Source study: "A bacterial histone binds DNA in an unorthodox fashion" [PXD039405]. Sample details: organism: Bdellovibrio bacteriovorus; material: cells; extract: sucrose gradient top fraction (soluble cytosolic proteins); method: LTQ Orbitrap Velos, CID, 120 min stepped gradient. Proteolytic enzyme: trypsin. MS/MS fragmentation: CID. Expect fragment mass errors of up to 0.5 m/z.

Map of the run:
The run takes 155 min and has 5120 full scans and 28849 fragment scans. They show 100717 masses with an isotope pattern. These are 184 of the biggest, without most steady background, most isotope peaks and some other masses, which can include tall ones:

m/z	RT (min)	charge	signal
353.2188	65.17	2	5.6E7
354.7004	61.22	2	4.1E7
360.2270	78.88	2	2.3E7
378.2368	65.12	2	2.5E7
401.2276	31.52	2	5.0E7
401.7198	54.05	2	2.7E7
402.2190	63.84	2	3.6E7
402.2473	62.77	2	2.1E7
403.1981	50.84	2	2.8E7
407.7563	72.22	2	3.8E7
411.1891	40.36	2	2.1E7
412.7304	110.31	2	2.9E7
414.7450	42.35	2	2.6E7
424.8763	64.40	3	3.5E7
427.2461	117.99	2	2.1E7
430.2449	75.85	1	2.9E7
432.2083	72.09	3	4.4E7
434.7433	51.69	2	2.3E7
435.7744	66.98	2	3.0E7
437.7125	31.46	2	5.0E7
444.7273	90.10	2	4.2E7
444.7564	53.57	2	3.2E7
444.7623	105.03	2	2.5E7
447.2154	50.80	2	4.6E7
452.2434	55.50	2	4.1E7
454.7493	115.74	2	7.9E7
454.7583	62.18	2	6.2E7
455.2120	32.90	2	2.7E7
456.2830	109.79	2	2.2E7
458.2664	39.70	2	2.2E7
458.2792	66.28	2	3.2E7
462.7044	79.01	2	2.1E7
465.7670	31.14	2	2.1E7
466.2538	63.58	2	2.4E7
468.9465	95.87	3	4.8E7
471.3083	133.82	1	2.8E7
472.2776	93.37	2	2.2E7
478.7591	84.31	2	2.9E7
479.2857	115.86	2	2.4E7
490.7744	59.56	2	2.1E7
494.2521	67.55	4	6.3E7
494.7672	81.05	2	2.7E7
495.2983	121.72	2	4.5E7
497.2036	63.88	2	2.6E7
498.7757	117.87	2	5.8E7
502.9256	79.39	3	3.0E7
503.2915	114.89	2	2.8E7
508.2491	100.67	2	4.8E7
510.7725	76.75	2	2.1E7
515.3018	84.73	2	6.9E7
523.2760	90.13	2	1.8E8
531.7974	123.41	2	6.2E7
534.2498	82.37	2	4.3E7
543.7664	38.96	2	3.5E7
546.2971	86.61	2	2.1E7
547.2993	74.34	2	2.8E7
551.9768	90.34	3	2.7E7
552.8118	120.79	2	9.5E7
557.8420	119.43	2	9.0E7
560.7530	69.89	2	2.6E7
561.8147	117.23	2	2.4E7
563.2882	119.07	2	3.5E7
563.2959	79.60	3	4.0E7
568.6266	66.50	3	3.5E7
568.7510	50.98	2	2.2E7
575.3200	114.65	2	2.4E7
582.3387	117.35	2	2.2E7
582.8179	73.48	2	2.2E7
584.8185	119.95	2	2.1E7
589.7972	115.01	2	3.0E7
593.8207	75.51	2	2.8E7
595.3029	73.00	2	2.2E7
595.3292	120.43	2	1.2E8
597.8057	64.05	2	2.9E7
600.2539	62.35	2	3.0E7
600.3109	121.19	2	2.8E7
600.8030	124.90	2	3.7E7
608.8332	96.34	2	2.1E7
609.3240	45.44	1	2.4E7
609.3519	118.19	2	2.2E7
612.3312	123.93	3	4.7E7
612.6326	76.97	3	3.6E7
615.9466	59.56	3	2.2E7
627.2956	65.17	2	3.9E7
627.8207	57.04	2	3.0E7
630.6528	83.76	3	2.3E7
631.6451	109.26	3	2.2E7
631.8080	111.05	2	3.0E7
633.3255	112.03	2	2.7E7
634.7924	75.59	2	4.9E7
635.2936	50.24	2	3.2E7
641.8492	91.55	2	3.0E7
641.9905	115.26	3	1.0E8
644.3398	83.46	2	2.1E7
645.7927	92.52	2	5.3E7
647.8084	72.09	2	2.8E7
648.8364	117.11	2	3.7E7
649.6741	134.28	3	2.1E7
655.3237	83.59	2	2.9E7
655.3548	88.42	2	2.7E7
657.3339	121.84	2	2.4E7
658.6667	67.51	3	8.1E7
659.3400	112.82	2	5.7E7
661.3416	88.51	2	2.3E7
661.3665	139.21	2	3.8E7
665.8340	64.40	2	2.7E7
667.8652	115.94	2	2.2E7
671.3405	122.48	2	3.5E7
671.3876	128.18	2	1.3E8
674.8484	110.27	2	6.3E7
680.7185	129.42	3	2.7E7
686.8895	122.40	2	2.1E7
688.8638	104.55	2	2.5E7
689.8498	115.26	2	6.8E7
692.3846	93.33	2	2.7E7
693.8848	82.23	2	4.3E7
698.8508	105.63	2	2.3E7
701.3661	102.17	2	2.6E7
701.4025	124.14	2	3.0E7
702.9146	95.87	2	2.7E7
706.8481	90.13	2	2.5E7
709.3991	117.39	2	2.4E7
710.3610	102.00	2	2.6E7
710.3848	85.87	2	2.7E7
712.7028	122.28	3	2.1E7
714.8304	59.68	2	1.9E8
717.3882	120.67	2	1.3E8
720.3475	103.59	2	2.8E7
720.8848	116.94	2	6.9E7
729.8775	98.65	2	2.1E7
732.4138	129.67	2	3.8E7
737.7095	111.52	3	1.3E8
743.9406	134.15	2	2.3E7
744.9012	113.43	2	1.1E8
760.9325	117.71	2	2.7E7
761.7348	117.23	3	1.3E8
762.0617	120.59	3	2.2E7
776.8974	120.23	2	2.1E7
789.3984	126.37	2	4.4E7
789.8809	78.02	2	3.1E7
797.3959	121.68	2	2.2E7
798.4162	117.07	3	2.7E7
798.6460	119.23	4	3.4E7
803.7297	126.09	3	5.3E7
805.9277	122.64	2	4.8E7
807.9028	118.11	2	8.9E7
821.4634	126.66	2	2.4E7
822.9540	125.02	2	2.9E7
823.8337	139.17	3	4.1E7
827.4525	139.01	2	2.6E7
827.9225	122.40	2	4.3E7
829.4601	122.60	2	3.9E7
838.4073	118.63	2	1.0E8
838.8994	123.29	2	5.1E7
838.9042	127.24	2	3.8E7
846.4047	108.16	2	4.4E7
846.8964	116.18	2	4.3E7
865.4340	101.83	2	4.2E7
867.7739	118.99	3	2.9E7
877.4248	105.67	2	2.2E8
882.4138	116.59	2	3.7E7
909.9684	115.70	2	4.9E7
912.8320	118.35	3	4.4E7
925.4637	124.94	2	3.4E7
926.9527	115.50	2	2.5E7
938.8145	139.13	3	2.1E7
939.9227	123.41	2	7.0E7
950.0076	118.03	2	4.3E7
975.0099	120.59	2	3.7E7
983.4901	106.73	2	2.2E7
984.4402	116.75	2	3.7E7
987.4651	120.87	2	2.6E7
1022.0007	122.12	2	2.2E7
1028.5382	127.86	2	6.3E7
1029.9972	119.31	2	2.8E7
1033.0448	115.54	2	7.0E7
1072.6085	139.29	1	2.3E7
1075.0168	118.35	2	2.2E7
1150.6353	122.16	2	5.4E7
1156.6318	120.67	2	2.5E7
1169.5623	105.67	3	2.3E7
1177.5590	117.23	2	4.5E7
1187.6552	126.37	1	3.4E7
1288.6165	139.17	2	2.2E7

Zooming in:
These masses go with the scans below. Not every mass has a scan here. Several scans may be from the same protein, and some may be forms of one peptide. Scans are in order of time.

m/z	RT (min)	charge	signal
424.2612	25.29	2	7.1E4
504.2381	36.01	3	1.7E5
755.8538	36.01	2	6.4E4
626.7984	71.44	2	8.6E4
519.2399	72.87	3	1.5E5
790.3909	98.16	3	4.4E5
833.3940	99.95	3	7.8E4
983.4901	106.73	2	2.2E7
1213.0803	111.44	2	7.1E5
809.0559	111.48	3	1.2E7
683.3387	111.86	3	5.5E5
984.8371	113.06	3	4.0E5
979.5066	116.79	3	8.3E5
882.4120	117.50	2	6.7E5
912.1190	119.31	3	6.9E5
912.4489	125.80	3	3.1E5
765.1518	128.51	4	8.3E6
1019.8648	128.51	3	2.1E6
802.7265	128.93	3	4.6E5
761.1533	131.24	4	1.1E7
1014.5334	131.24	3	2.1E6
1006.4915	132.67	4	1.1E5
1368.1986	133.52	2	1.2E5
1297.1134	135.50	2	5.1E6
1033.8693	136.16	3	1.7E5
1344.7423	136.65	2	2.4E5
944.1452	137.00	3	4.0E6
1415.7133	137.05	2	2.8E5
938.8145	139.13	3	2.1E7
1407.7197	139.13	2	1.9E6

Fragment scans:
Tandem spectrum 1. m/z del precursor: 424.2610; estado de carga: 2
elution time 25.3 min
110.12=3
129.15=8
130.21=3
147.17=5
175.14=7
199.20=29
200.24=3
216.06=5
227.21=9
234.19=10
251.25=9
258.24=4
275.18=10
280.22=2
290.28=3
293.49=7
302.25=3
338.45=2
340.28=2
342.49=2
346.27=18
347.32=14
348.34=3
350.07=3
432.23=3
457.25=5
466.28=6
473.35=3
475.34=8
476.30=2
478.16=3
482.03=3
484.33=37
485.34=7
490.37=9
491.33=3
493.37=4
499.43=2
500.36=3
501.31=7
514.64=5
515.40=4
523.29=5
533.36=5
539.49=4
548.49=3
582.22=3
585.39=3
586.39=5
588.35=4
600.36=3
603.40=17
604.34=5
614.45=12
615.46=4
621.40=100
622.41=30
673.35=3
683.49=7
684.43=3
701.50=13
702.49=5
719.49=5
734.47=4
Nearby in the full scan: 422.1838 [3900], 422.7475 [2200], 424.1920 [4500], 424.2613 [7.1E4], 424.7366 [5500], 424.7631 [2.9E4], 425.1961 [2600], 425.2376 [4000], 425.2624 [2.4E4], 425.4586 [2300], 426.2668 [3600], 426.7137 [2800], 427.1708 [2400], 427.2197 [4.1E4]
Assigned peaks:
ion	m/z
y1	147.17
y2	234.19
y3	347.32
y4	484.33
y5	621.40
y6	734.47
b2	227.21
b4	501.31
b4++	251.25
b5	614.45
b6	701.50
y1-H2O	129.15
y4-H2O	466.28
y5-H2O	603.40
b3-H2O	346.27
b6-H2O	683.49
a2	199.20
a4	473.35
imm H	110.12
y4 iso1	485.34
b5 iso1	615.46
y5 iso1	622.41
b6-H2O iso1	684.43
b6 iso1	702.49
Top candidate: LIHHLSK [99%]

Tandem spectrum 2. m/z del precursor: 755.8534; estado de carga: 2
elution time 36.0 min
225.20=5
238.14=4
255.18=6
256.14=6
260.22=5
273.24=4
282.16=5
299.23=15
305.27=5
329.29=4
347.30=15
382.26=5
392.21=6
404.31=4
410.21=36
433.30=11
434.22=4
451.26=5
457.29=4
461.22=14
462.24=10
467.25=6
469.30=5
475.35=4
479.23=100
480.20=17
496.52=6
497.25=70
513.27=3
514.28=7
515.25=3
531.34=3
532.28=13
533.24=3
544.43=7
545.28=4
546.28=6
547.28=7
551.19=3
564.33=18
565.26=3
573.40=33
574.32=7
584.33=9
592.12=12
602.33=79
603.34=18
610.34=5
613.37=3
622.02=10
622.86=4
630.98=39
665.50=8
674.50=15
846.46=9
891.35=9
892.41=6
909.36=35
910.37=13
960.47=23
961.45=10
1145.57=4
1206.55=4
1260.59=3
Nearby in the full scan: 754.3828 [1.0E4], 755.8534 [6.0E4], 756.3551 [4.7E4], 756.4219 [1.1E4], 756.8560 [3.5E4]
Assigned peaks:
ion	m/z
y3	305.27
y4	404.31
y6	602.33
y8	846.46
y9	960.47
y11	1145.57
y11++	573.40
y12	1260.59
y12++	630.98
y13++	674.50
b5	551.19
b8	909.36
b11	1206.55
y6-H2O	584.33
y11-H2O++	564.33
y12-H2O++	622.02
b8-H2O	891.35
b6 or y13-H2O++	665.50
y6 iso1	603.34
b8 iso1	910.37
y9 iso1	961.45
Top candidate: YSN[Deamidated]GKNEDPTVGTK [98%]

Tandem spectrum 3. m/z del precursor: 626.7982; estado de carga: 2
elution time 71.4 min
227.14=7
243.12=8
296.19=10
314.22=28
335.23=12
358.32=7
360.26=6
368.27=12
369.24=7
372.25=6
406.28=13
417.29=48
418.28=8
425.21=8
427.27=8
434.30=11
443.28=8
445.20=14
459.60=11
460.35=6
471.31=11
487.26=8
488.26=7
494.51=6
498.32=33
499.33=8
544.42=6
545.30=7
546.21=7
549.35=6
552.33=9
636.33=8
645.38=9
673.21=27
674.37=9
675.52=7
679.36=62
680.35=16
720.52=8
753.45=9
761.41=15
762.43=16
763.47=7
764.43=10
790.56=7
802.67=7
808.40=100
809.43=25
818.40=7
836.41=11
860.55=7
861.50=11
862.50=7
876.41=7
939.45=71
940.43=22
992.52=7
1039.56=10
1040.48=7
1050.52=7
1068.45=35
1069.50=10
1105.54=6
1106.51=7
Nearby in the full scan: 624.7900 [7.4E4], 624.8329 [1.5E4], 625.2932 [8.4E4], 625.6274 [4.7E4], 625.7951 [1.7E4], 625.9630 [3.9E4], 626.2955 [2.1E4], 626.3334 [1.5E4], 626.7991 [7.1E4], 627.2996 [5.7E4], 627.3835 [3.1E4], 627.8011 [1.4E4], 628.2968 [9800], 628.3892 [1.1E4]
Assigned peaks:
ion	m/z
y3	360.26
y4	417.29
y6	679.36
y7	808.40
y8	939.45
y9	1068.45
b3	314.22
b4	445.20
b6	673.21
b7	836.41
b10	1106.51
y9-H2O	1050.52
b3-H2O	296.19
b4-H2O	427.27
b7-H2O	818.40
y4 iso1	418.28
b6 iso1	674.37
y6 iso1	680.35
y7 iso1	809.43
y8 iso1	940.43
y9 iso1	1069.50
Top candidate: SPEMEVYGNVK [99%]

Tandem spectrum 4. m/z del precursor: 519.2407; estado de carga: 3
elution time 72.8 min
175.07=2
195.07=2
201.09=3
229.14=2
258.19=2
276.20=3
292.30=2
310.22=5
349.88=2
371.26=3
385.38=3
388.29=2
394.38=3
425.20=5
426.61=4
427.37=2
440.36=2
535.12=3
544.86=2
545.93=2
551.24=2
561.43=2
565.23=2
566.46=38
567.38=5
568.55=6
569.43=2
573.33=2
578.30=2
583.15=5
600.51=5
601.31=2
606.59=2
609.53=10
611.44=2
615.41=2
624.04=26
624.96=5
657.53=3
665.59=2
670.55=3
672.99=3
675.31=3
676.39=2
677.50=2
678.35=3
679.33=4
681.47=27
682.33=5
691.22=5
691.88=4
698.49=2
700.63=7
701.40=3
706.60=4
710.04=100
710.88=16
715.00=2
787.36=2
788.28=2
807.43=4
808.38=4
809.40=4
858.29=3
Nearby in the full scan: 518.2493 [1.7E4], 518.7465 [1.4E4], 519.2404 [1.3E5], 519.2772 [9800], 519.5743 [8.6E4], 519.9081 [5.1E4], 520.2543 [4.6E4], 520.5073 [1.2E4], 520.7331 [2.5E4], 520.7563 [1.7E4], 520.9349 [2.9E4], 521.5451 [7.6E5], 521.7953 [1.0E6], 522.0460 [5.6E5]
Assigned peaks:
ion	m/z
y3	388.29
y10++	566.46
y11++	624.04
y13++	710.04
b2	195.07
b3	310.22
b4	425.20
b6	583.15
b8	787.36
b9	858.29
b6-H2O	565.23
y12++ or y5-NH3	681.47
Top candidate: HGDDSAFGAYFGRR [99%]

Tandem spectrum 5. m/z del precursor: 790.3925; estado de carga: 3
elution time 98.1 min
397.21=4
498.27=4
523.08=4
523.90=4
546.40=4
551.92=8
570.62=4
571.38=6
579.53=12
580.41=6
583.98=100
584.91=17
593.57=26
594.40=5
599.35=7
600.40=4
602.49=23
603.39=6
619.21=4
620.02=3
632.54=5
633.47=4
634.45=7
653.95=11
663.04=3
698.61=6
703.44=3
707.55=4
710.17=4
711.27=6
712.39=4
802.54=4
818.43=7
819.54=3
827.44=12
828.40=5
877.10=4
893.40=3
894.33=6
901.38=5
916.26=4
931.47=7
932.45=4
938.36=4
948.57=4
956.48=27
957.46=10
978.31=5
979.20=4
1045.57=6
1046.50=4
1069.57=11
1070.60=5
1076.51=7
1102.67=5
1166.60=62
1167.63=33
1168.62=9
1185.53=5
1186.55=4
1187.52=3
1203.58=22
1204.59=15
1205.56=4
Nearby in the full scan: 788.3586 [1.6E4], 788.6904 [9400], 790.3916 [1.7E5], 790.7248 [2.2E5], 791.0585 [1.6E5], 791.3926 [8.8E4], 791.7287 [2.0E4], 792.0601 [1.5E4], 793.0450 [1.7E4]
Assigned peaks:
ion	m/z
y3	397.21
y4	498.27
y5	599.35
y7	827.44
y8	956.48
y9	1069.57
y10	1166.60
y10++	583.98
y11++	634.45
y12++	663.04
b6	703.44
b7	818.43
b8	931.47
b9	1045.57
b10	1102.67
b10++	551.92
b11	1203.58
b11++	602.49
b13++	707.55
y12-H2O++	653.95
b11-H2O	1185.53
b11-H2O++	593.57
y5 iso1	600.40
b7 iso1	819.54
y7 iso1	828.40
b8 iso1	932.45
y8 iso1	957.46
b9 iso1	1046.50
y9 iso1	1070.60
y10 iso1	1167.63
b11 iso1	1204.59
Top candidate: MSK[Carbamidomethyl]VEADLNGTPIEVETTSYK [65%]; alternatively MSKVE[Carbamidomethyl]ADLNGTPIEVETTSYK [5%]
The doubt is over which residue is modified.

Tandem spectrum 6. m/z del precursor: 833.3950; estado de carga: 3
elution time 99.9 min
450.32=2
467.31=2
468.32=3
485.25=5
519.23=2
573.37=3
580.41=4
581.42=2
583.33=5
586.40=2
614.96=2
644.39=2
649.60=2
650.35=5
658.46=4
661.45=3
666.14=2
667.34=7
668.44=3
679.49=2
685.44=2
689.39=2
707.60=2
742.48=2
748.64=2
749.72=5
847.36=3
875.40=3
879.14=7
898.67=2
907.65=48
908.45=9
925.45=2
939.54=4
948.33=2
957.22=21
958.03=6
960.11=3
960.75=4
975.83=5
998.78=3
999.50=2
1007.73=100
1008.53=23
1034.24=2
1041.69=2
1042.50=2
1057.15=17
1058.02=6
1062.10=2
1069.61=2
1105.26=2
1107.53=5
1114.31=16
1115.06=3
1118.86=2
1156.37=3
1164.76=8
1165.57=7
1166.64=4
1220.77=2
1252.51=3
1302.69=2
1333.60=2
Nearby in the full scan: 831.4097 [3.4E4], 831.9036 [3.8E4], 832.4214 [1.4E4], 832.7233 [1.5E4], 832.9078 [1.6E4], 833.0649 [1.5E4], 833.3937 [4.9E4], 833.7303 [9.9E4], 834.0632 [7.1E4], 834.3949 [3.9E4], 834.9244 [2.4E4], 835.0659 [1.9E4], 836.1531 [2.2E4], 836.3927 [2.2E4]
Assigned peaks:
ion	m/z
y5	580.41
y6	679.49
y8	939.54
y10++	583.33
y11	1252.51
y14++	879.14
y15++	907.65
y16++	957.22
y17++	1007.73
y18++	1057.15
y19++	1114.31
y20++	1164.76
b5	485.25
b7	685.44
b17++	960.11
b18++	1041.69
y6-H2O	661.45
b5-NH3	468.32
y5 iso1	581.42
Top candidate: GLTNVTVGYH[Carbamidomethyl]M[Oxidation]SPEMEVYGNVK [70%]

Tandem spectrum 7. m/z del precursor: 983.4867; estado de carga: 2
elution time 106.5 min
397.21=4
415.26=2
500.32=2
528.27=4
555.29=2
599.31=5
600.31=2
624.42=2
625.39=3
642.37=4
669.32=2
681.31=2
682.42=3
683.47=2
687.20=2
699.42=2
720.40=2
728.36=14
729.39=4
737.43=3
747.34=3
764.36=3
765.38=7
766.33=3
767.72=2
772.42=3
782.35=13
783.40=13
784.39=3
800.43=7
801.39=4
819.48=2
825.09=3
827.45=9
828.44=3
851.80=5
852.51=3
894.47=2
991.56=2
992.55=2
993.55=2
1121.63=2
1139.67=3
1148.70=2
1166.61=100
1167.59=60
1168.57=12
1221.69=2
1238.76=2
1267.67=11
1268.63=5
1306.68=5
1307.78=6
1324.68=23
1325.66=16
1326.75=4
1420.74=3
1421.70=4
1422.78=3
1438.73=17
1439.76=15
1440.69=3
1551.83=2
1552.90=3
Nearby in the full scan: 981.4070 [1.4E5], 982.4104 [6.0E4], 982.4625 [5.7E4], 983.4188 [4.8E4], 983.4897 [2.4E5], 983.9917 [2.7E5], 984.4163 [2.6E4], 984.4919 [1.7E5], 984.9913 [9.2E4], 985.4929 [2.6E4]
Assigned peaks:
ion	m/z
y5	599.31
y6	728.36
y7	827.45
y10	1166.61
y11	1267.67
y12	1324.68
y13	1438.73
b4	415.26
b5	528.27
b6	642.37
b7	699.42
b8	800.43
b11	1139.67
b12	1238.76
y10-H2O	1148.70
y12-H2O	1306.68
y13-H2O	1420.74
y13-NH3	1421.70
b7-H2O	681.31
b7-NH3	682.42
b8-H2O	782.35
b8-NH3	783.40
b10-H2O	992.55
b11-H2O	1121.63
b12-NH3	1221.69
b15-NH3	1552.90
a5	500.32
a8	772.42
y5 iso1	600.31
y6 iso1	729.39
b8-NH3 iso1	784.39
b8 iso1	801.39
y7 iso1	828.44
y10 iso1	1167.59
y11 iso1	1268.63
y12 iso1	1325.66
y13-NH3 iso1	1422.78
y13 iso1	1439.76
Top candidate: VEADLNGTPIEVETTSYK [99%]

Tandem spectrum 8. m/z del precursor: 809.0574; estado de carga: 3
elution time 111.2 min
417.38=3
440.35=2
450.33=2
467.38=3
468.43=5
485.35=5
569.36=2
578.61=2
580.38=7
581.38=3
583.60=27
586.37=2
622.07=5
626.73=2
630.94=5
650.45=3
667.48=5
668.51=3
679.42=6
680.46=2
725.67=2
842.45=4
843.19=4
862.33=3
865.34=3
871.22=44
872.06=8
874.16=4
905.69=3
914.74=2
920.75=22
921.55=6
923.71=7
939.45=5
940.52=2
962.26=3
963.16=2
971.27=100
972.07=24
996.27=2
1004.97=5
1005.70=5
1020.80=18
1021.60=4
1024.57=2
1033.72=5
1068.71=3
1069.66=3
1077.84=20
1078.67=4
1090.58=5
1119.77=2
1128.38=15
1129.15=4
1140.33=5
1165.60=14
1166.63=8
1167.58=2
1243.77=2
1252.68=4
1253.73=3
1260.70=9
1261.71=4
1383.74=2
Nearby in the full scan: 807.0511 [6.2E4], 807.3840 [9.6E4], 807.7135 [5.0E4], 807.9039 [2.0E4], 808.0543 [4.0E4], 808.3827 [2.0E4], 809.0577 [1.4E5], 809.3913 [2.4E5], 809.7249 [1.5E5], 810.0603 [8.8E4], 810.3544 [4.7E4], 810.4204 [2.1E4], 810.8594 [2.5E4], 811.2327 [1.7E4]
Assigned peaks:
ion	m/z
y4	417.38
y5	580.38
y8	939.45
y10	1165.60
y10++	583.60
y11	1252.68
y12	1383.74
y14++	842.45
y15++	871.22
y16++	920.75
y17++	971.27
y18++	1020.80
y19++	1077.84
y20++	1128.38
b5	485.35
b6	586.37
b12	1260.70
b12++	630.94
b16++	874.16
b17++	923.71
b18++	1004.97
b19++	1033.72
b20++	1090.58
b21++	1140.33
b5-H2O	467.38
b6-NH3	569.36
b7-H2O	667.48
y5 iso1	581.38
y8 iso1	940.52
y10 iso1	1166.63
y11 iso1	1253.73
b12 iso1	1261.71
Top candidate: GLTNVTVGYHMSPEMEVYGNVK [99%]

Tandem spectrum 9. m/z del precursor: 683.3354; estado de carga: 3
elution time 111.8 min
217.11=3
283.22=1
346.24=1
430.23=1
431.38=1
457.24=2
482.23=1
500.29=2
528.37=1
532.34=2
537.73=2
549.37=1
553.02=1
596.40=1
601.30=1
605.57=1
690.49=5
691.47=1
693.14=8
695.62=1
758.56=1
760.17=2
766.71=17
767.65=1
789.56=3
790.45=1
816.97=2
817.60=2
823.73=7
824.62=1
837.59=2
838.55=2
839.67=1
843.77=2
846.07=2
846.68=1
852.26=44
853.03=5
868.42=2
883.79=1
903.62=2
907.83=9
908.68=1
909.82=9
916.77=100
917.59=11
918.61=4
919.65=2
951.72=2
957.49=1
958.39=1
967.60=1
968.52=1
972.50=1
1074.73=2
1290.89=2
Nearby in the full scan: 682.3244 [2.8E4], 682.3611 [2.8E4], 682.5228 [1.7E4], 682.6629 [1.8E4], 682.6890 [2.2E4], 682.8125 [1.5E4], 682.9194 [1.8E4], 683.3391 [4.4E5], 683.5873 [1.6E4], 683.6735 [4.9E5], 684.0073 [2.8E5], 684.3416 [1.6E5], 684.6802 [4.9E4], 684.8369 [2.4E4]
Assigned peaks:
ion	m/z
y6	690.49
y7	789.56
y10	1074.73
y12++	693.14
y13++	766.71
y14++	823.73
y15++	852.26
y16++	916.77
b2	217.11
y16-H2O++ or y16-NH3++	907.83
y6 iso1	691.47
y7 iso1	790.45
Top candidate: SEEGNFFYGVEVASTK[Carbamidomethyl]VK [70%]

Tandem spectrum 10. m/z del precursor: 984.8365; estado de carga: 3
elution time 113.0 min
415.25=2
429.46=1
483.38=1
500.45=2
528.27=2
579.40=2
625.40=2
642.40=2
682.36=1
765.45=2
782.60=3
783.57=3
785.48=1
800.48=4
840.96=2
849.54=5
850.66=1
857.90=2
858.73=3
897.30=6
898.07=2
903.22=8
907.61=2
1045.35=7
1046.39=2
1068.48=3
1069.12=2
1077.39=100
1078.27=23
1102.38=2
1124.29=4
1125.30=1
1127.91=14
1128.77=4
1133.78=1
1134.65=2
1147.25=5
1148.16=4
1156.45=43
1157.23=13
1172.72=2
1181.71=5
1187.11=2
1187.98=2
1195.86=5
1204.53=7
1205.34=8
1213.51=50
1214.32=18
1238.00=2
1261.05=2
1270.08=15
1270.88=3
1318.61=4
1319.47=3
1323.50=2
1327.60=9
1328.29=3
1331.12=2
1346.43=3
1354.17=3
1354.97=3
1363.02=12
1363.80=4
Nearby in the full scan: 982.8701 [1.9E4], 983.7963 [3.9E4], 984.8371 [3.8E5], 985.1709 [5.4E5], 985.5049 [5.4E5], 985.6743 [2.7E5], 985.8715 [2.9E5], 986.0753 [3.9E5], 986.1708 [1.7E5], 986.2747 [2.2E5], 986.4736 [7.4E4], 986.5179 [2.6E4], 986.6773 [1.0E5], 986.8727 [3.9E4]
Relative to scan 7, the neutral mass is about 986.53 Da heavier. Recurring here: that scan's b5, b6 and b8.
Assigned peaks:
ion	m/z
y8	849.54
y19++	1077.39
y20++	1127.91
y21++	1156.45
y22++	1213.51
y23++	1270.08
y24++	1327.60
y25++	1363.02
b5	528.27
b6	642.40
b8	800.48
y25-H2O+++ or y25-NH3+++	903.22
y8 iso1	850.66
Top candidate: VEADLNGTPIEVETTSYK[Carbamidomethyl]VGM[Oxidation]VNTLAK [65%]

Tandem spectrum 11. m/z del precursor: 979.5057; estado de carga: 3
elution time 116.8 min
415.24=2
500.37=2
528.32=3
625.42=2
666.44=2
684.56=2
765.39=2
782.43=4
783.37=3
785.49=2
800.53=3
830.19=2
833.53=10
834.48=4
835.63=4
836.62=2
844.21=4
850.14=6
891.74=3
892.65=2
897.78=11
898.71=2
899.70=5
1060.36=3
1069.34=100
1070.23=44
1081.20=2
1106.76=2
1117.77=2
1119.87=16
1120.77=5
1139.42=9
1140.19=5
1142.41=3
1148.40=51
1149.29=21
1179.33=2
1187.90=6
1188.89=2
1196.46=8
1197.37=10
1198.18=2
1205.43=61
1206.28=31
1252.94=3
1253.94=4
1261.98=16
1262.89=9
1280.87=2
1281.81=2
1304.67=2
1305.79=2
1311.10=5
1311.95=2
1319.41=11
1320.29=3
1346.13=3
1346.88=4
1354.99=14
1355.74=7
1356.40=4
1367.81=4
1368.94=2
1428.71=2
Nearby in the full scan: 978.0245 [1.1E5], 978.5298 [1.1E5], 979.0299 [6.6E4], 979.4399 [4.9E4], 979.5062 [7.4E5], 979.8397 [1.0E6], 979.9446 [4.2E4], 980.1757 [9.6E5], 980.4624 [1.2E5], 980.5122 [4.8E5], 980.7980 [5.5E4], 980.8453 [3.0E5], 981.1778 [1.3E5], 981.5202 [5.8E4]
Assigned peaks:
ion	m/z
y8	833.53
y10	1117.77
y15++	850.14
y16++	899.70
y19++	1069.34
y20++	1119.87
y21++	1148.40
y22++	1205.43
y23++	1261.98
y24++	1319.41
y25++	1354.99
b8	800.53
b20++	1081.20
b6-NH3	625.42
b8-H2O	782.43
y25-H2O+++ or b9	897.78
b11 or y21-H2O++	1139.42
y8 iso1	834.48
Top candidate: VEADLNGTPIEVETTSYK[Carbamidomethyl]VGMVNTLAK [70%]

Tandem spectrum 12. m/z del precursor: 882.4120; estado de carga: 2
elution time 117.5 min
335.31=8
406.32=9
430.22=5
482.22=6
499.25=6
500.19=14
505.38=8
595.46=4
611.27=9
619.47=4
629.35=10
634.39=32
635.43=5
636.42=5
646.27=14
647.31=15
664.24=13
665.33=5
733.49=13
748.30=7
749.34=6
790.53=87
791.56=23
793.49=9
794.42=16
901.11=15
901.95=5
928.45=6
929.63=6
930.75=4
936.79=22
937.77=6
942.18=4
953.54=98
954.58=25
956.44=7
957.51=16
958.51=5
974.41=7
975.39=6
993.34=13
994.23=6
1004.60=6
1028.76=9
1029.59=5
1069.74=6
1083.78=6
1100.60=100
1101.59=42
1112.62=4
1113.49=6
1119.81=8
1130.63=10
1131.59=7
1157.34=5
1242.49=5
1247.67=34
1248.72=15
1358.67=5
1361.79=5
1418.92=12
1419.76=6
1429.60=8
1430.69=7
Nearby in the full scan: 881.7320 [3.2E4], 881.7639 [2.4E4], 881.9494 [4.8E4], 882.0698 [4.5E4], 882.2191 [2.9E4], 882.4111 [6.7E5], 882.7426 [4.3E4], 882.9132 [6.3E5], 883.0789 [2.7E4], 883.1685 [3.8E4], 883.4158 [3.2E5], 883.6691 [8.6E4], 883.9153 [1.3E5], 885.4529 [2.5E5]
Assigned peaks:
ion	m/z
y3	335.31
y4	406.32
y5	505.38
y6	634.39
y7	733.49
y8	790.53
y9	953.54
y10	1100.60
y11	1247.67
y12	1361.79
y13	1418.92
b6	664.24
b8	974.41
b10	1130.63
b12	1358.67
b13	1429.60
b5-H2O	499.25
b5-NH3	500.19
b6-H2O	646.27
b6-NH3	647.31
b7-H2O	793.49
b7-NH3	794.42
b8-H2O	956.44
b8-NH3	957.51
b10-H2O	1112.62
b10-NH3	1113.49
b11-NH3	1242.49
y6 iso1	635.43
b6 iso1	665.33
y8 iso1	791.56
y9 iso1	954.58
b8-NH3 iso1	958.51
y10 iso1	1101.59
b10 iso1	1131.59
y11 iso1	1248.72
y13 iso1	1419.76
b13 iso1	1430.69
Top candidate: SEEGNFFYGVEVASTK [99%]

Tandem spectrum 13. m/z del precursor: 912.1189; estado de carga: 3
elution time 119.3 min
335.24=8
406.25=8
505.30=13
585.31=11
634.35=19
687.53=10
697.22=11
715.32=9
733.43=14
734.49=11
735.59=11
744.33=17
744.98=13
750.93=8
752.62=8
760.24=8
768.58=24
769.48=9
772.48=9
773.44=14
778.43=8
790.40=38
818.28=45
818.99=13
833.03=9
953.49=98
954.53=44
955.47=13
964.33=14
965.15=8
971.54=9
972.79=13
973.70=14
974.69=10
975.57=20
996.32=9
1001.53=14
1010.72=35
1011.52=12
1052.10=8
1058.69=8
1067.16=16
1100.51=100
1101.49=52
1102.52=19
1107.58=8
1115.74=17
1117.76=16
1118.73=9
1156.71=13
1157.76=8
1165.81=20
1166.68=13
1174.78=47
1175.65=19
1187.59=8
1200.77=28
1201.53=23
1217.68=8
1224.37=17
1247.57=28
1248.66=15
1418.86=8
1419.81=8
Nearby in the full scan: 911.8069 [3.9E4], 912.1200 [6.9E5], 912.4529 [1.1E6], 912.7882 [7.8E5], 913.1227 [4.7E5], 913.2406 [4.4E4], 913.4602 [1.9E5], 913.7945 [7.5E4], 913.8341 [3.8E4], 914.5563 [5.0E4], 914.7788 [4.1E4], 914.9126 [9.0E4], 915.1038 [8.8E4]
Compared with scan 12, the neutral mass is about 970.53 Da heavier. The peaks in common include that scan's y4, y5, y6, y7, y8, y9, y10 and y11.
Assigned peaks:
ion	m/z
y3	335.24
y4	406.25
y5	505.30
y6	634.35
y7	733.43
y8	790.40
y9	953.49
y10	1100.51
y11	1247.57
y18++	1010.72
y19++	1067.16
y20++	1117.76
y21++	1174.78
y22++	1224.37
b7	715.32
b9	971.54
b11	1187.59
b13++	687.53
b14++	744.33
b15++	818.28
b20++	1115.74
b22++	1200.77
y8-NH3	773.44
b14-H2O++	735.59
b6-NH3 or b11-H2O++	585.31
b18++ or y18-H2O++	1001.53
b10 or y19-NH3++	1058.69
y9 iso1	954.53
y10 iso1	1101.49
y11 iso1	1248.66
Top candidate: VGMVNTLAK[Carbamidomethyl]SEEGNFFYGVEVASTK [90%]

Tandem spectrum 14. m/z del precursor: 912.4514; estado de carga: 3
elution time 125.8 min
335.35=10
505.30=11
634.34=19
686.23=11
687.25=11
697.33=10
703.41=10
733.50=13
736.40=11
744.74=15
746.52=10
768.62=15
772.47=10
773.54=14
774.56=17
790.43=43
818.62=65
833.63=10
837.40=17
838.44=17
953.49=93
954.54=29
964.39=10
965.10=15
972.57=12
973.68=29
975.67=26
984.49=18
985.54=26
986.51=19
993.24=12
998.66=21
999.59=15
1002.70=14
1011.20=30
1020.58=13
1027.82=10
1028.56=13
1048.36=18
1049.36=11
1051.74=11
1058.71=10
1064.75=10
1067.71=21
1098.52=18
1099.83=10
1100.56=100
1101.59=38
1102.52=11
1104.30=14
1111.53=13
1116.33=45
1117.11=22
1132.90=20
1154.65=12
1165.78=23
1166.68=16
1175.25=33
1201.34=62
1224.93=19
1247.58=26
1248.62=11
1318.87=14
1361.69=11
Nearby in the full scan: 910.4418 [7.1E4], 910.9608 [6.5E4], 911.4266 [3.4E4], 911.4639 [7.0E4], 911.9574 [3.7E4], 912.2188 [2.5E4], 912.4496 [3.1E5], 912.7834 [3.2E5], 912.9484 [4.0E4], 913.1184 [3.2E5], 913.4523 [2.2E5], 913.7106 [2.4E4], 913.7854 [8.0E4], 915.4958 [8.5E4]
Relative to scan 13, this peptide measures about 1.00 Da heavier. Shared peaks include scan 13's y6, y7, y8, y9, y10, y11, y18++ and y21++.
Assigned peaks:
ion	m/z
y5	505.30
y6	634.34
y7	733.50
y8	790.43
y9	953.49
y10	1100.56
y11	1247.58
y12	1361.69
y14++	774.56
y17++	975.67
y18++	1011.20
y19++	1067.71
y21++	1175.25
y22++	1224.93
y24++	1318.87
b9	972.57
b15++	818.62
b17++	973.68
b19++	1051.74
b20++	1116.33
b21++	1165.78
b22++	1201.34
y8-H2O	772.47
b7-H2O	697.33
y10 iso1	1101.59
y11 iso1	1248.62
Top candidate: VGMVNTLAK[Carboxymethyl]SEEGNFFYGVEVASTK [75%]

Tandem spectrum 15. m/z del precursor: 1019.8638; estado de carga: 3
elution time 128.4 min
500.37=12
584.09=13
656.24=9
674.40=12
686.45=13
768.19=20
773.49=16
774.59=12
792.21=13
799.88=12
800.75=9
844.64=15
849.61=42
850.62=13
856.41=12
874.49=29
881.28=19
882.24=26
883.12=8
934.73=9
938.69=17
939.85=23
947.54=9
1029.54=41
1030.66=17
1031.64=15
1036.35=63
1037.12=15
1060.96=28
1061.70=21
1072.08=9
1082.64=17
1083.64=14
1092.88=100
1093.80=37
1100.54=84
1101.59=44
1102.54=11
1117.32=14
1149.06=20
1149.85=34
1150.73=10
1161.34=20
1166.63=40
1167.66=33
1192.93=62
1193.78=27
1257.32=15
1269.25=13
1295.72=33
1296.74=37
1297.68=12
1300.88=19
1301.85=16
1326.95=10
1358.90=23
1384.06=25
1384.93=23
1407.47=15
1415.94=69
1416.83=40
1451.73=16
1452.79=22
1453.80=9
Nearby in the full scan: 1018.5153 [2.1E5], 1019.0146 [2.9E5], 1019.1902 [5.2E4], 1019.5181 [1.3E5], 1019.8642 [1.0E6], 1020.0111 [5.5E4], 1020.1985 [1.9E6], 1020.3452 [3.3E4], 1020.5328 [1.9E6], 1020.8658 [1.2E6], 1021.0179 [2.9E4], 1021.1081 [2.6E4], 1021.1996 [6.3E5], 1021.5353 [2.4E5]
Assigned peaks:
ion	m/z
y4	500.37
y5	686.45
y6	773.49
y7	844.64
y9	1029.54
y10	1166.63
y11	1295.72
y13	1451.73
y14++	799.88
y18++	1036.35
y19++	1092.88
y20++	1149.06
y21++	1192.93
y22++	1257.32
y23++	1300.88
y25++	1415.94
b6	674.40
b8	874.49
b10	1100.54
b12	1296.74
b16++	882.24
b19++	1072.08
b8-H2O	856.41
b10-H2O	1082.64
y9 iso1	1030.66
b10-H2O iso1	1083.64
b10 iso1	1101.59
y10 iso1	1167.66
b12 iso1	1297.68
Top candidate: VKDDSESLLLPVYM[Oxidation]GVEHNAASWLVLR [99%]

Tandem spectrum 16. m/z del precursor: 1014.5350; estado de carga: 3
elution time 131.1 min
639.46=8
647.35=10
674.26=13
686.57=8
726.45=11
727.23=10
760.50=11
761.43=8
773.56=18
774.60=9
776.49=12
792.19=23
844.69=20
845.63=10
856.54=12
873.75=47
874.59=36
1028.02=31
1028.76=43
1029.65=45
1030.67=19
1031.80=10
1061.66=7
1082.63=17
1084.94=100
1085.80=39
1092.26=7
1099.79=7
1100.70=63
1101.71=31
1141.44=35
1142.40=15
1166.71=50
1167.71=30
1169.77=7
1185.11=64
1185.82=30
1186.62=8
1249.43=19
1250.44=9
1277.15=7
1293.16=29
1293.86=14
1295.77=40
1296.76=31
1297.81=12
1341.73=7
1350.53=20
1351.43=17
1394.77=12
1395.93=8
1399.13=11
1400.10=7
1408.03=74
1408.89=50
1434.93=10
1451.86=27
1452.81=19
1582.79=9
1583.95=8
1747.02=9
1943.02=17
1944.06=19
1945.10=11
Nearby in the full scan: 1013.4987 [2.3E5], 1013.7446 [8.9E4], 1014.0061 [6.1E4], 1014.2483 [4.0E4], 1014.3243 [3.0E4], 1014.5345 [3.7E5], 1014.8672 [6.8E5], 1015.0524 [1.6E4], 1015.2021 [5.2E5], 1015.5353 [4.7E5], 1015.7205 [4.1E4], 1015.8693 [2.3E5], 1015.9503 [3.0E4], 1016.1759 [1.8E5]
Compared with scan 15, the neutral mass is about 15.99 Da lighter. Recurring here: that scan's b10, y5, y6, y7, y9, y10, y11 and y13. Shifted by that mass, divided by the ion's charge: that scan's y14++ to 792.19, y18++ to 1028.02, y19++ to 1084.94, y20++ to 1141.44, y21++ to 1185.11.
Assigned peaks:
ion	m/z
y5	686.57
y6	773.56
y7	844.69
y9	1029.65
y10	1166.71
y11	1295.77
y12	1394.77
y13	1451.86
y13++	726.45
y14	1582.79
y14++	792.19
y15++	873.75
y18++	1028.02
y19++	1084.94
y20++	1141.44
y21++	1185.11
y22++	1249.43
y23++	1293.16
y24++	1350.53
y25++	1408.03
b6	674.26
b10	1100.70
b16	1747.02
b20++	1099.79
y11-H2O++	639.46
b10-H2O	1082.63
y6 iso1	774.60
y7 iso1	845.63
y9 iso1	1030.67
b10 iso1	1101.71
y10 iso1	1167.71
y12 iso1	1395.93
y13 iso1	1452.81
y14 iso1	1583.95
Top candidate: VKDDSESLLLPVYMGVEHNAASWLVLR [99%]

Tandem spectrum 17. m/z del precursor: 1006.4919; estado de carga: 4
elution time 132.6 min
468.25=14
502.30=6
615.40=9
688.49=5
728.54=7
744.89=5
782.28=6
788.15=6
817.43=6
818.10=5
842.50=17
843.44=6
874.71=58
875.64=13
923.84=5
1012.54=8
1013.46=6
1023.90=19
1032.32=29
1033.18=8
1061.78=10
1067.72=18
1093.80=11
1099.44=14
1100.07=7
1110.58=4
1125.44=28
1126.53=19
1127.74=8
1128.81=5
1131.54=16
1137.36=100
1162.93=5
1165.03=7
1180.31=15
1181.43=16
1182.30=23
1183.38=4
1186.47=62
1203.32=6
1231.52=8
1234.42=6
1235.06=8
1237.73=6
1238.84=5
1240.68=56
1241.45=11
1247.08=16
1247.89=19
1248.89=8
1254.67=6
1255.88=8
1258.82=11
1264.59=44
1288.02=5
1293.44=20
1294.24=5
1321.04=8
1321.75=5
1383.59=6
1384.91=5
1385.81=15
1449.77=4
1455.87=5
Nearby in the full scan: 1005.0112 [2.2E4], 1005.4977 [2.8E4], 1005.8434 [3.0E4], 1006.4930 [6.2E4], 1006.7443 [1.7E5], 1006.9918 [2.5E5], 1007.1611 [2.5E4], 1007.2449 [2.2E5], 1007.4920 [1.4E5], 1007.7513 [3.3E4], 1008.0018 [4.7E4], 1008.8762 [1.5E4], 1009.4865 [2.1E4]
Assigned peaks:
ion	m/z
y4	468.25
y5	615.40
y6	728.54
y7	842.50
y9	1012.54
y11	1254.67
y12	1383.59
b15++	817.43
b16++	874.71
b19++	1032.32
b20++	1067.72
b21++	1125.44
b22++	1181.43
b23++	1247.08
b30+++	1099.44
b31+++	1137.36
b33+++	1240.68
y7 iso1	843.44
y9 iso1	1013.46
Top candidate: RSADFSEAVQTVRDANPAFADLMFEQNGLNLFYASK [99%]

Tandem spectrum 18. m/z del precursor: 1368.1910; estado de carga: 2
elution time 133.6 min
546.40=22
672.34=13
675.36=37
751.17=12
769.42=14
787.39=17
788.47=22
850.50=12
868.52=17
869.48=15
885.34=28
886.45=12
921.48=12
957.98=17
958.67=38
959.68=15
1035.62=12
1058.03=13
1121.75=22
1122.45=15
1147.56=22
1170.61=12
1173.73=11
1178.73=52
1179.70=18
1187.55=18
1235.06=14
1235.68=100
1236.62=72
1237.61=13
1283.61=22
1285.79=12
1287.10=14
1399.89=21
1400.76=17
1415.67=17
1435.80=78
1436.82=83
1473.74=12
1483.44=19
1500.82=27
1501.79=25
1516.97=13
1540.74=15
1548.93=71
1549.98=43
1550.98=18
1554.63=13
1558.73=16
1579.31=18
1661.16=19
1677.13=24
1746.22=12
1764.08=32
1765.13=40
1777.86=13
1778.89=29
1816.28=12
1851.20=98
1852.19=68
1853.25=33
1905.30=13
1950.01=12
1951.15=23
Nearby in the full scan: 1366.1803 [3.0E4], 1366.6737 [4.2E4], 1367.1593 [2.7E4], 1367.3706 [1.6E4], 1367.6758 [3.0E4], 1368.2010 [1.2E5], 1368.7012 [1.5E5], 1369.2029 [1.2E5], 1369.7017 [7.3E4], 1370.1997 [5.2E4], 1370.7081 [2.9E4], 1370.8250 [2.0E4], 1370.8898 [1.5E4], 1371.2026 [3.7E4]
Assigned peaks:
ion	m/z
y5	546.40
y6	675.36
y7	788.47
y9	958.67
y10	1121.75
y11	1178.73
y12	1235.68
y14	1435.80
y15	1548.93
y16	1677.13
y17	1764.08
y18	1851.20
y19	1950.01
b7	672.34
b9	885.34
b12	1187.55
b14	1399.89
b15	1500.82
b18	1777.86
b8-NH3	769.42
b9-NH3	868.52
b12-NH3	1170.61
b13-NH3	1283.61
b16-NH3	1540.74
b9 iso1	886.45
y9 iso1	959.68
y11 iso1	1179.70
y12 iso1	1236.62
b14 iso1	1400.76
y14 iso1	1436.82
b15 iso1	1501.79
y15 iso1	1549.98
y17 iso1	1765.13
y18 iso1	1852.19
Top candidate: GGEEAVENVSSQLVTGGYGLLELSQAK [99%]

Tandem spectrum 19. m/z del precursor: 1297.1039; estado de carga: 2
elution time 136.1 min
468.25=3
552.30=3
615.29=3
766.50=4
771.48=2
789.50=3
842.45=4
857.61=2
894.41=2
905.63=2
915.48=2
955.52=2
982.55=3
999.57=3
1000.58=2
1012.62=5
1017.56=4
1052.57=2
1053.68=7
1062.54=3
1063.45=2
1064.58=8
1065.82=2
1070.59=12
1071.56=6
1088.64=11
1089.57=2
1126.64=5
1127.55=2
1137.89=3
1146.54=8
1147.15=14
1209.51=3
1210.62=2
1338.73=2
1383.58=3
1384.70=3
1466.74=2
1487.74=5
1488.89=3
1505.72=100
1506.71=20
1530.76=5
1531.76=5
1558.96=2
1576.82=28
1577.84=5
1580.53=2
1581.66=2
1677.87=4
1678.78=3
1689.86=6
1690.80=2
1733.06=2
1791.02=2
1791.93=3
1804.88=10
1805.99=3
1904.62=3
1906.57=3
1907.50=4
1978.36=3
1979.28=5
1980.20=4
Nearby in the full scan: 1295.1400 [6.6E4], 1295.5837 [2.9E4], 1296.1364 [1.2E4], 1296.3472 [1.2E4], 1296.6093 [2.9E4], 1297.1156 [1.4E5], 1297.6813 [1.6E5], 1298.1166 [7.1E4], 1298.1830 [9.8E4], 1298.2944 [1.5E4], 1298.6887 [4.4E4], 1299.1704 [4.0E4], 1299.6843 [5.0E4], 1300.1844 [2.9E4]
Compared with scan 17, this peptide measures about 1429.75 Da lighter. Shared peaks include that scan's y4, y5, y7 and y9.
Assigned peaks:
ion	m/z
y4	468.25
y5	615.29
y7	842.45
y8	955.52
y9	1012.62
y13++	766.50
y15	1791.93
y20++	1147.15
b9	915.48
b10	1062.54
b11	1209.51
b12	1338.73
b13	1466.74
b14	1581.66
b10 iso1	1063.45
b11 iso1	1210.62
Top candidate: DANPAFADLM[Oxidation]FEQN[Deamidated]GLNLFYASK [98%]

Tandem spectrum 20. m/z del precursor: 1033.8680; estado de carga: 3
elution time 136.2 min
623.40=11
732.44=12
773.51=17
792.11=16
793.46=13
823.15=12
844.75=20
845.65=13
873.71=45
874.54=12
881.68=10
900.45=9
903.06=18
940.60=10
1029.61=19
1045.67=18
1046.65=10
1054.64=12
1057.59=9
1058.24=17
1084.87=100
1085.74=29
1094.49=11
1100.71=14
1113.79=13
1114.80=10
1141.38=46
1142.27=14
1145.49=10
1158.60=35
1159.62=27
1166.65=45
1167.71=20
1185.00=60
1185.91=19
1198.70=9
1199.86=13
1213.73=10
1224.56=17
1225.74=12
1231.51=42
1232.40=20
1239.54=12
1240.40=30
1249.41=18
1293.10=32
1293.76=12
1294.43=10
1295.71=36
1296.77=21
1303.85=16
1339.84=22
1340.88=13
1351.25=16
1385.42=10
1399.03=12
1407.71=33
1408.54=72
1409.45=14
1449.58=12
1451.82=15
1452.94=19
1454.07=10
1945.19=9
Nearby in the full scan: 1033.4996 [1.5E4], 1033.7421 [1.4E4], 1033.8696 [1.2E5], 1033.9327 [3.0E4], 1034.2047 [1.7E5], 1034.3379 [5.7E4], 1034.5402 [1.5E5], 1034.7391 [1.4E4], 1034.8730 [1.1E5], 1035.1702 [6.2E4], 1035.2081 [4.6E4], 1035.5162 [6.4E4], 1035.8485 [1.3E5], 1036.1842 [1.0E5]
Relative to scan 16, this peptide measures about 58.00 Da heavier. The peaks in common include scan 16's y14++, y15++, y19++, y20++, y21++, y22++, y23++ and y25++. Shifted by that mass: scan 16's b6 to 732.44, b10 to 1158.60.
Assigned peaks:
ion	m/z
y6	773.51
y9	1029.61
y10	1166.65
y11	1295.71
y13	1451.82
y14++	792.11
y15++	873.71
y19++	1084.87
y20++	1141.38
y21++	1185.00
y22++	1249.41
y23++	1293.10
y25++	1407.71
b6	732.44
b9	1045.67
b10	1158.60
b16++	903.06
y22-H2O++	1240.40
b22-H2O++	1198.70
b9 iso1	1046.65
b10 iso1	1159.62
y10 iso1	1167.71
y11 iso1	1296.77
Top candidate: VK[Carboxymethyl]DDSESLLLPVYMGVEHNAASWLVLR [70%]

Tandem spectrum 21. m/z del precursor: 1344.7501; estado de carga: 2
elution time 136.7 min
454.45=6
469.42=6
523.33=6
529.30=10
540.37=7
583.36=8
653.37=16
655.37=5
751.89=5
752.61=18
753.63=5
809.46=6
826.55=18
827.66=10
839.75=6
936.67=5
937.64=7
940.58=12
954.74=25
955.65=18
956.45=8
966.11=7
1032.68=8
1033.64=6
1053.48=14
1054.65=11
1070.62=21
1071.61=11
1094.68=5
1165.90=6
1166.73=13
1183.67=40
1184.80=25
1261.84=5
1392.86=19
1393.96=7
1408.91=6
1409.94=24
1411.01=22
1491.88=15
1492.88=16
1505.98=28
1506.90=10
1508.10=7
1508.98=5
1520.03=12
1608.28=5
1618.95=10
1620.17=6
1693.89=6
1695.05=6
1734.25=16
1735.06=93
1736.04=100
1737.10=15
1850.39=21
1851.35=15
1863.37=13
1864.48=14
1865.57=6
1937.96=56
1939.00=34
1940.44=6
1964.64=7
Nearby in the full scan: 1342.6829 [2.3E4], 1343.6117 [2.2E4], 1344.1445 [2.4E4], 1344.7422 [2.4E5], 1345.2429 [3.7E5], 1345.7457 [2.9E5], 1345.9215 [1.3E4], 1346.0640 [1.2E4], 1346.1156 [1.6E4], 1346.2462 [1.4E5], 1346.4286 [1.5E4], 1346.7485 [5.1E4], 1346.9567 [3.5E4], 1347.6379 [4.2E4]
Assigned peaks:
ion	m/z
y5	529.30
y8	826.55
y9	955.65
y10	1070.62
y11	1183.67
y13	1409.94
y16	1735.06
b5	469.42
b6	540.37
b7	653.37
b8	752.61
b9	839.75
b10	954.74
b14	1392.86
b15	1505.98
b16	1618.95
y4-H2O	454.45
y8-NH3	809.46
y11-NH3	1166.73
y14-NH3	1491.88
b6-NH3	523.33
b10-H2O	936.67
b13-H2O	1261.84
b8 iso1	753.63
y8 iso1	827.66
y9 iso1	956.45
y10 iso1	1071.61
y11 iso1	1184.80
b14 iso1	1393.96
y13 iso1	1411.01
y14-NH3 iso1	1492.88
b15 iso1	1506.90
y16 iso1	1736.04
Top candidate: VGIAQAIVSDPEVLILDEPTVGLDPK [99%]

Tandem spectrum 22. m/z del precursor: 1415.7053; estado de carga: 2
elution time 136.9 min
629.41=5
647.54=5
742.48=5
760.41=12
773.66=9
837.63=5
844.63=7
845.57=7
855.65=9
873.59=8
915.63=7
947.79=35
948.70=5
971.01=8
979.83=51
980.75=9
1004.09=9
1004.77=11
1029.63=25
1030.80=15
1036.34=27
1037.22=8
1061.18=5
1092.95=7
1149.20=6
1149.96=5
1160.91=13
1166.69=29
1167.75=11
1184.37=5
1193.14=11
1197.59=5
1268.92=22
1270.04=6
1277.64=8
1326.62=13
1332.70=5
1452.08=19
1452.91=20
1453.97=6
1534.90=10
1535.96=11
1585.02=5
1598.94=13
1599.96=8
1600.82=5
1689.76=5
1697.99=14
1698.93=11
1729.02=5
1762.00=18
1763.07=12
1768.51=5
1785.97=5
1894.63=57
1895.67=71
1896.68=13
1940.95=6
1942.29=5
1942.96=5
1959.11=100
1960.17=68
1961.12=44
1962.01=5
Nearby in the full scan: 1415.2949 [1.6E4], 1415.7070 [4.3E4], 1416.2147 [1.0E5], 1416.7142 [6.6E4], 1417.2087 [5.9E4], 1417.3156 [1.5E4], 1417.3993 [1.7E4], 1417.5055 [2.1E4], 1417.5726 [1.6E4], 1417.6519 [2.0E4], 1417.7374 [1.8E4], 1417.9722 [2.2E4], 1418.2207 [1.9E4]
Compared with scan 15, the neutral mass is about 227.17 Da lighter. Recurring here: that scan's y7, y9, y10, y13, y18++, y19++, y20++ and y21++. Moved by the same mass: that scan's b8 to 647.54 (b6 here), b10 to 873.59 (b8 here).
Assigned peaks:
ion	m/z
y6	773.66
y7	844.63
y8	915.63
y9	1029.63
y10	1166.69
y13	1452.08
y14	1598.94
y15	1762.00
y17++	979.83
y18++	1036.34
y19++	1092.95
y20++	1149.20
y21++	1193.14
b6	647.54
b7	760.41
b8	873.59
b14	1535.96
y11-H2O	1277.64
y17-NH3	1940.95
b6-H2O	629.41
b7-H2O	742.48
b8-H2O	855.65
y9 iso1	1030.80
y10 iso1	1167.75
y13 iso1	1452.91
y14 iso1	1599.96
y15 iso1	1763.07
Top candidate: DDSESLLLPVYM[Oxidation]GVEHNAASWLVLR [99%]

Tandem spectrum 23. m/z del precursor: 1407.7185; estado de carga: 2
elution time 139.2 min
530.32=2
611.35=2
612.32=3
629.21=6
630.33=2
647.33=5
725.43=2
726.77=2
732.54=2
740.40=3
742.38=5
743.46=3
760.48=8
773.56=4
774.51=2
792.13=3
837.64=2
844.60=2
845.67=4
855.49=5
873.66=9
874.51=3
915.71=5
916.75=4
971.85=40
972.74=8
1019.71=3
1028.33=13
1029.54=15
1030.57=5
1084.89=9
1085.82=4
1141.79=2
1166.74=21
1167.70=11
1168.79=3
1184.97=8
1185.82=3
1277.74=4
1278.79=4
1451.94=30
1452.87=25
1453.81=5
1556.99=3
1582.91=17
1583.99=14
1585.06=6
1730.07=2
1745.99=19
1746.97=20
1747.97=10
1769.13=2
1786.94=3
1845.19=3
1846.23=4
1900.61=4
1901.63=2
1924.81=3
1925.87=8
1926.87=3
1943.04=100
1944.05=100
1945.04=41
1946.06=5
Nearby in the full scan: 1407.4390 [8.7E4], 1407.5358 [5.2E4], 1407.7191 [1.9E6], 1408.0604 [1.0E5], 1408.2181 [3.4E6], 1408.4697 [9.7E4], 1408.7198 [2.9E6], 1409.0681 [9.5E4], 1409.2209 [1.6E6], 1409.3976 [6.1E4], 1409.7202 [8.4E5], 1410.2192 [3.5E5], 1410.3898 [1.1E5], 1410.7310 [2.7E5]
Relative to scan 22, this peptide measures about 15.97 Da lighter. Shared peaks include that scan's b6, b7, y6, y7, y8, y9, y10 and y13. Shifted by that mass, divided by the ion's charge: that scan's y14 to 1582.91, y15 to 1745.99, y17++ to 971.85, y18++ to 1028.33, y19++ to 1084.89.
Assigned peaks:
ion	m/z
y6	773.56
y7	844.60
y8	915.71
y9	1029.54
y10	1166.74
y13	1451.94
y14	1582.91
y14++	792.13
y15	1745.99
y17++	971.85
y18++	1028.33
y19++	1084.89
y21++	1184.97
b6	647.33
b7	760.48
y11-H2O	1277.74
y11-NH3	1278.79
b6-H2O	629.21
b7-H2O	742.38
b8-H2O	855.49
a18	1943.04
b8 or y15++	873.66
b7-H2O iso1	743.46
y6 iso1	774.51
y8 iso1	916.75
y9 iso1	1030.57
y10 iso1	1167.70
y13 iso1	1452.87
y14 iso1	1583.99
y15 iso1	1746.97
Top candidate: DDSESLLLPVYMGVEHNAASWLVLR [99%]

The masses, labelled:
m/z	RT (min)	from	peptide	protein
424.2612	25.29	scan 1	LIHHLSK	gldA
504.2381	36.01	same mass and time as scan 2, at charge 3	YSN[Deamidated]GKNEDPTVGTK	Major outer membrane protein (Q6MQN4)
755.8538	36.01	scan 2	YSN[Deamidated]GKNEDPTVGTK	Major outer membrane protein (Q6MQN4)
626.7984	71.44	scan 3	SPEMEVYGNVK	Major outer membrane protein (Q6MQN4)
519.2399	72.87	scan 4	HGDDSAFGAYFGRR	Major outer membrane protein (Q6MQN4)
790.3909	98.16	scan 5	MSK[Carbamidomethyl]VEADLNGTPIEVETTSYK (uncertain)	Major outer membrane protein (Q6MQN4), if the peptide is right
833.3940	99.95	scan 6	GLTNVTVGYH[Carbamidomethyl]M[Oxidation]SPEMEVYGNVK (uncertain)	Major outer membrane protein (Q6MQN4), if the peptide is right
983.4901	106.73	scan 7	VEADLNGTPIEVETTSYK	Major outer membrane protein (Q6MQN4)
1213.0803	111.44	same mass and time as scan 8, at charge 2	GLTNVTVGYHMSPEMEVYGNVK	Major outer membrane protein (Q6MQN4)
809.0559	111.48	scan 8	GLTNVTVGYHMSPEMEVYGNVK	Major outer membrane protein (Q6MQN4)
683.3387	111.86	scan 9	SEEGNFFYGVEVASTK[Carbamidomethyl]VK (uncertain)	Major outer membrane protein (Q6MQN4), if the peptide is right
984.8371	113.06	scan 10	VEADLNGTPIEVETTSYK[Carbamidomethyl]VGM[Oxidation]VNTLAK (uncertain)	Major outer membrane protein (Q6MQN4), if the peptide is right
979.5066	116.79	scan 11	VEADLNGTPIEVETTSYK[Carbamidomethyl]VGMVNTLAK (uncertain)	Major outer membrane protein (Q6MQN4), if the peptide is right
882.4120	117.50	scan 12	SEEGNFFYGVEVASTK	Major outer membrane protein (Q6MQN4)
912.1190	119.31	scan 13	VGMVNTLAK[Carbamidomethyl]SEEGNFFYGVEVASTK	Major outer membrane protein (Q6MQN4)
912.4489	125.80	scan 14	VGMVNTLAK[Carboxymethyl]SEEGNFFYGVEVASTK (uncertain)	Major outer membrane protein (Q6MQN4), if the peptide is right
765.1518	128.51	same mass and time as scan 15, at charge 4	VKDDSESLLLPVYM[Oxidation]GVEHNAASWLVLR	Major outer membrane protein (Q6MQN4)
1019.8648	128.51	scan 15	VKDDSESLLLPVYM[Oxidation]GVEHNAASWLVLR	Major outer membrane protein (Q6MQN4)
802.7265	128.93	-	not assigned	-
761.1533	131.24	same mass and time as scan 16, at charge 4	VKDDSESLLLPVYMGVEHNAASWLVLR	Major outer membrane protein (Q6MQN4)
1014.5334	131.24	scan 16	VKDDSESLLLPVYMGVEHNAASWLVLR	Major outer membrane protein (Q6MQN4)
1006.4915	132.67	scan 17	RSADFSEAVQTVRDANPAFADLMFEQNGLNLFYASK	Major outer membrane protein (Q6MQN4)
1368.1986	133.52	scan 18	GGEEAVENVSSQLVTGGYGLLELSQAK	gldA
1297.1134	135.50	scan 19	DANPAFADLM[Oxidation]FEQN[Deamidated]GLNLFYASK	Major outer membrane protein (Q6MQN4)
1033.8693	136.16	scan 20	VK[Carboxymethyl]DDSESLLLPVYMGVEHNAASWLVLR (uncertain)	Major outer membrane protein (Q6MQN4), if the peptide is right
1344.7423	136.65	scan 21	VGIAQAIVSDPEVLILDEPTVGLDPK	gldA
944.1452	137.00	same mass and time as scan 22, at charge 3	DDSESLLLPVYM[Oxidation]GVEHNAASWLVLR	Major outer membrane protein (Q6MQN4)
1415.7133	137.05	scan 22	DDSESLLLPVYM[Oxidation]GVEHNAASWLVLR	Major outer membrane protein (Q6MQN4)
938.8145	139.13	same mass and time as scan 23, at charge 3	DDSESLLLPVYMGVEHNAASWLVLR	Major outer membrane protein (Q6MQN4)
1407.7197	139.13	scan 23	DDSESLLLPVYMGVEHNAASWLVLR	Major outer membrane protein (Q6MQN4)

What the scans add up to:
- Scans 1, 18 and 21: 3 peptides of ATP-binding protein of ABC transporter (gldA, Q6MP43). These scans cover residues 129-135, 141-166 and 267-293 of its 314 residues.
- Scans 2, 3, 4, 7, 8, 12, 13, 15, 16, 17, 19, 22 and 23: 11 peptides of Major outer membrane protein (Bd0427, Q6MQN4). These scans cover residues 76-124, 136-149, 191-212 and 216-285 of its 353 residues. Scans 5, 6, 9, 10, 11, 14 and 20 may belong here too.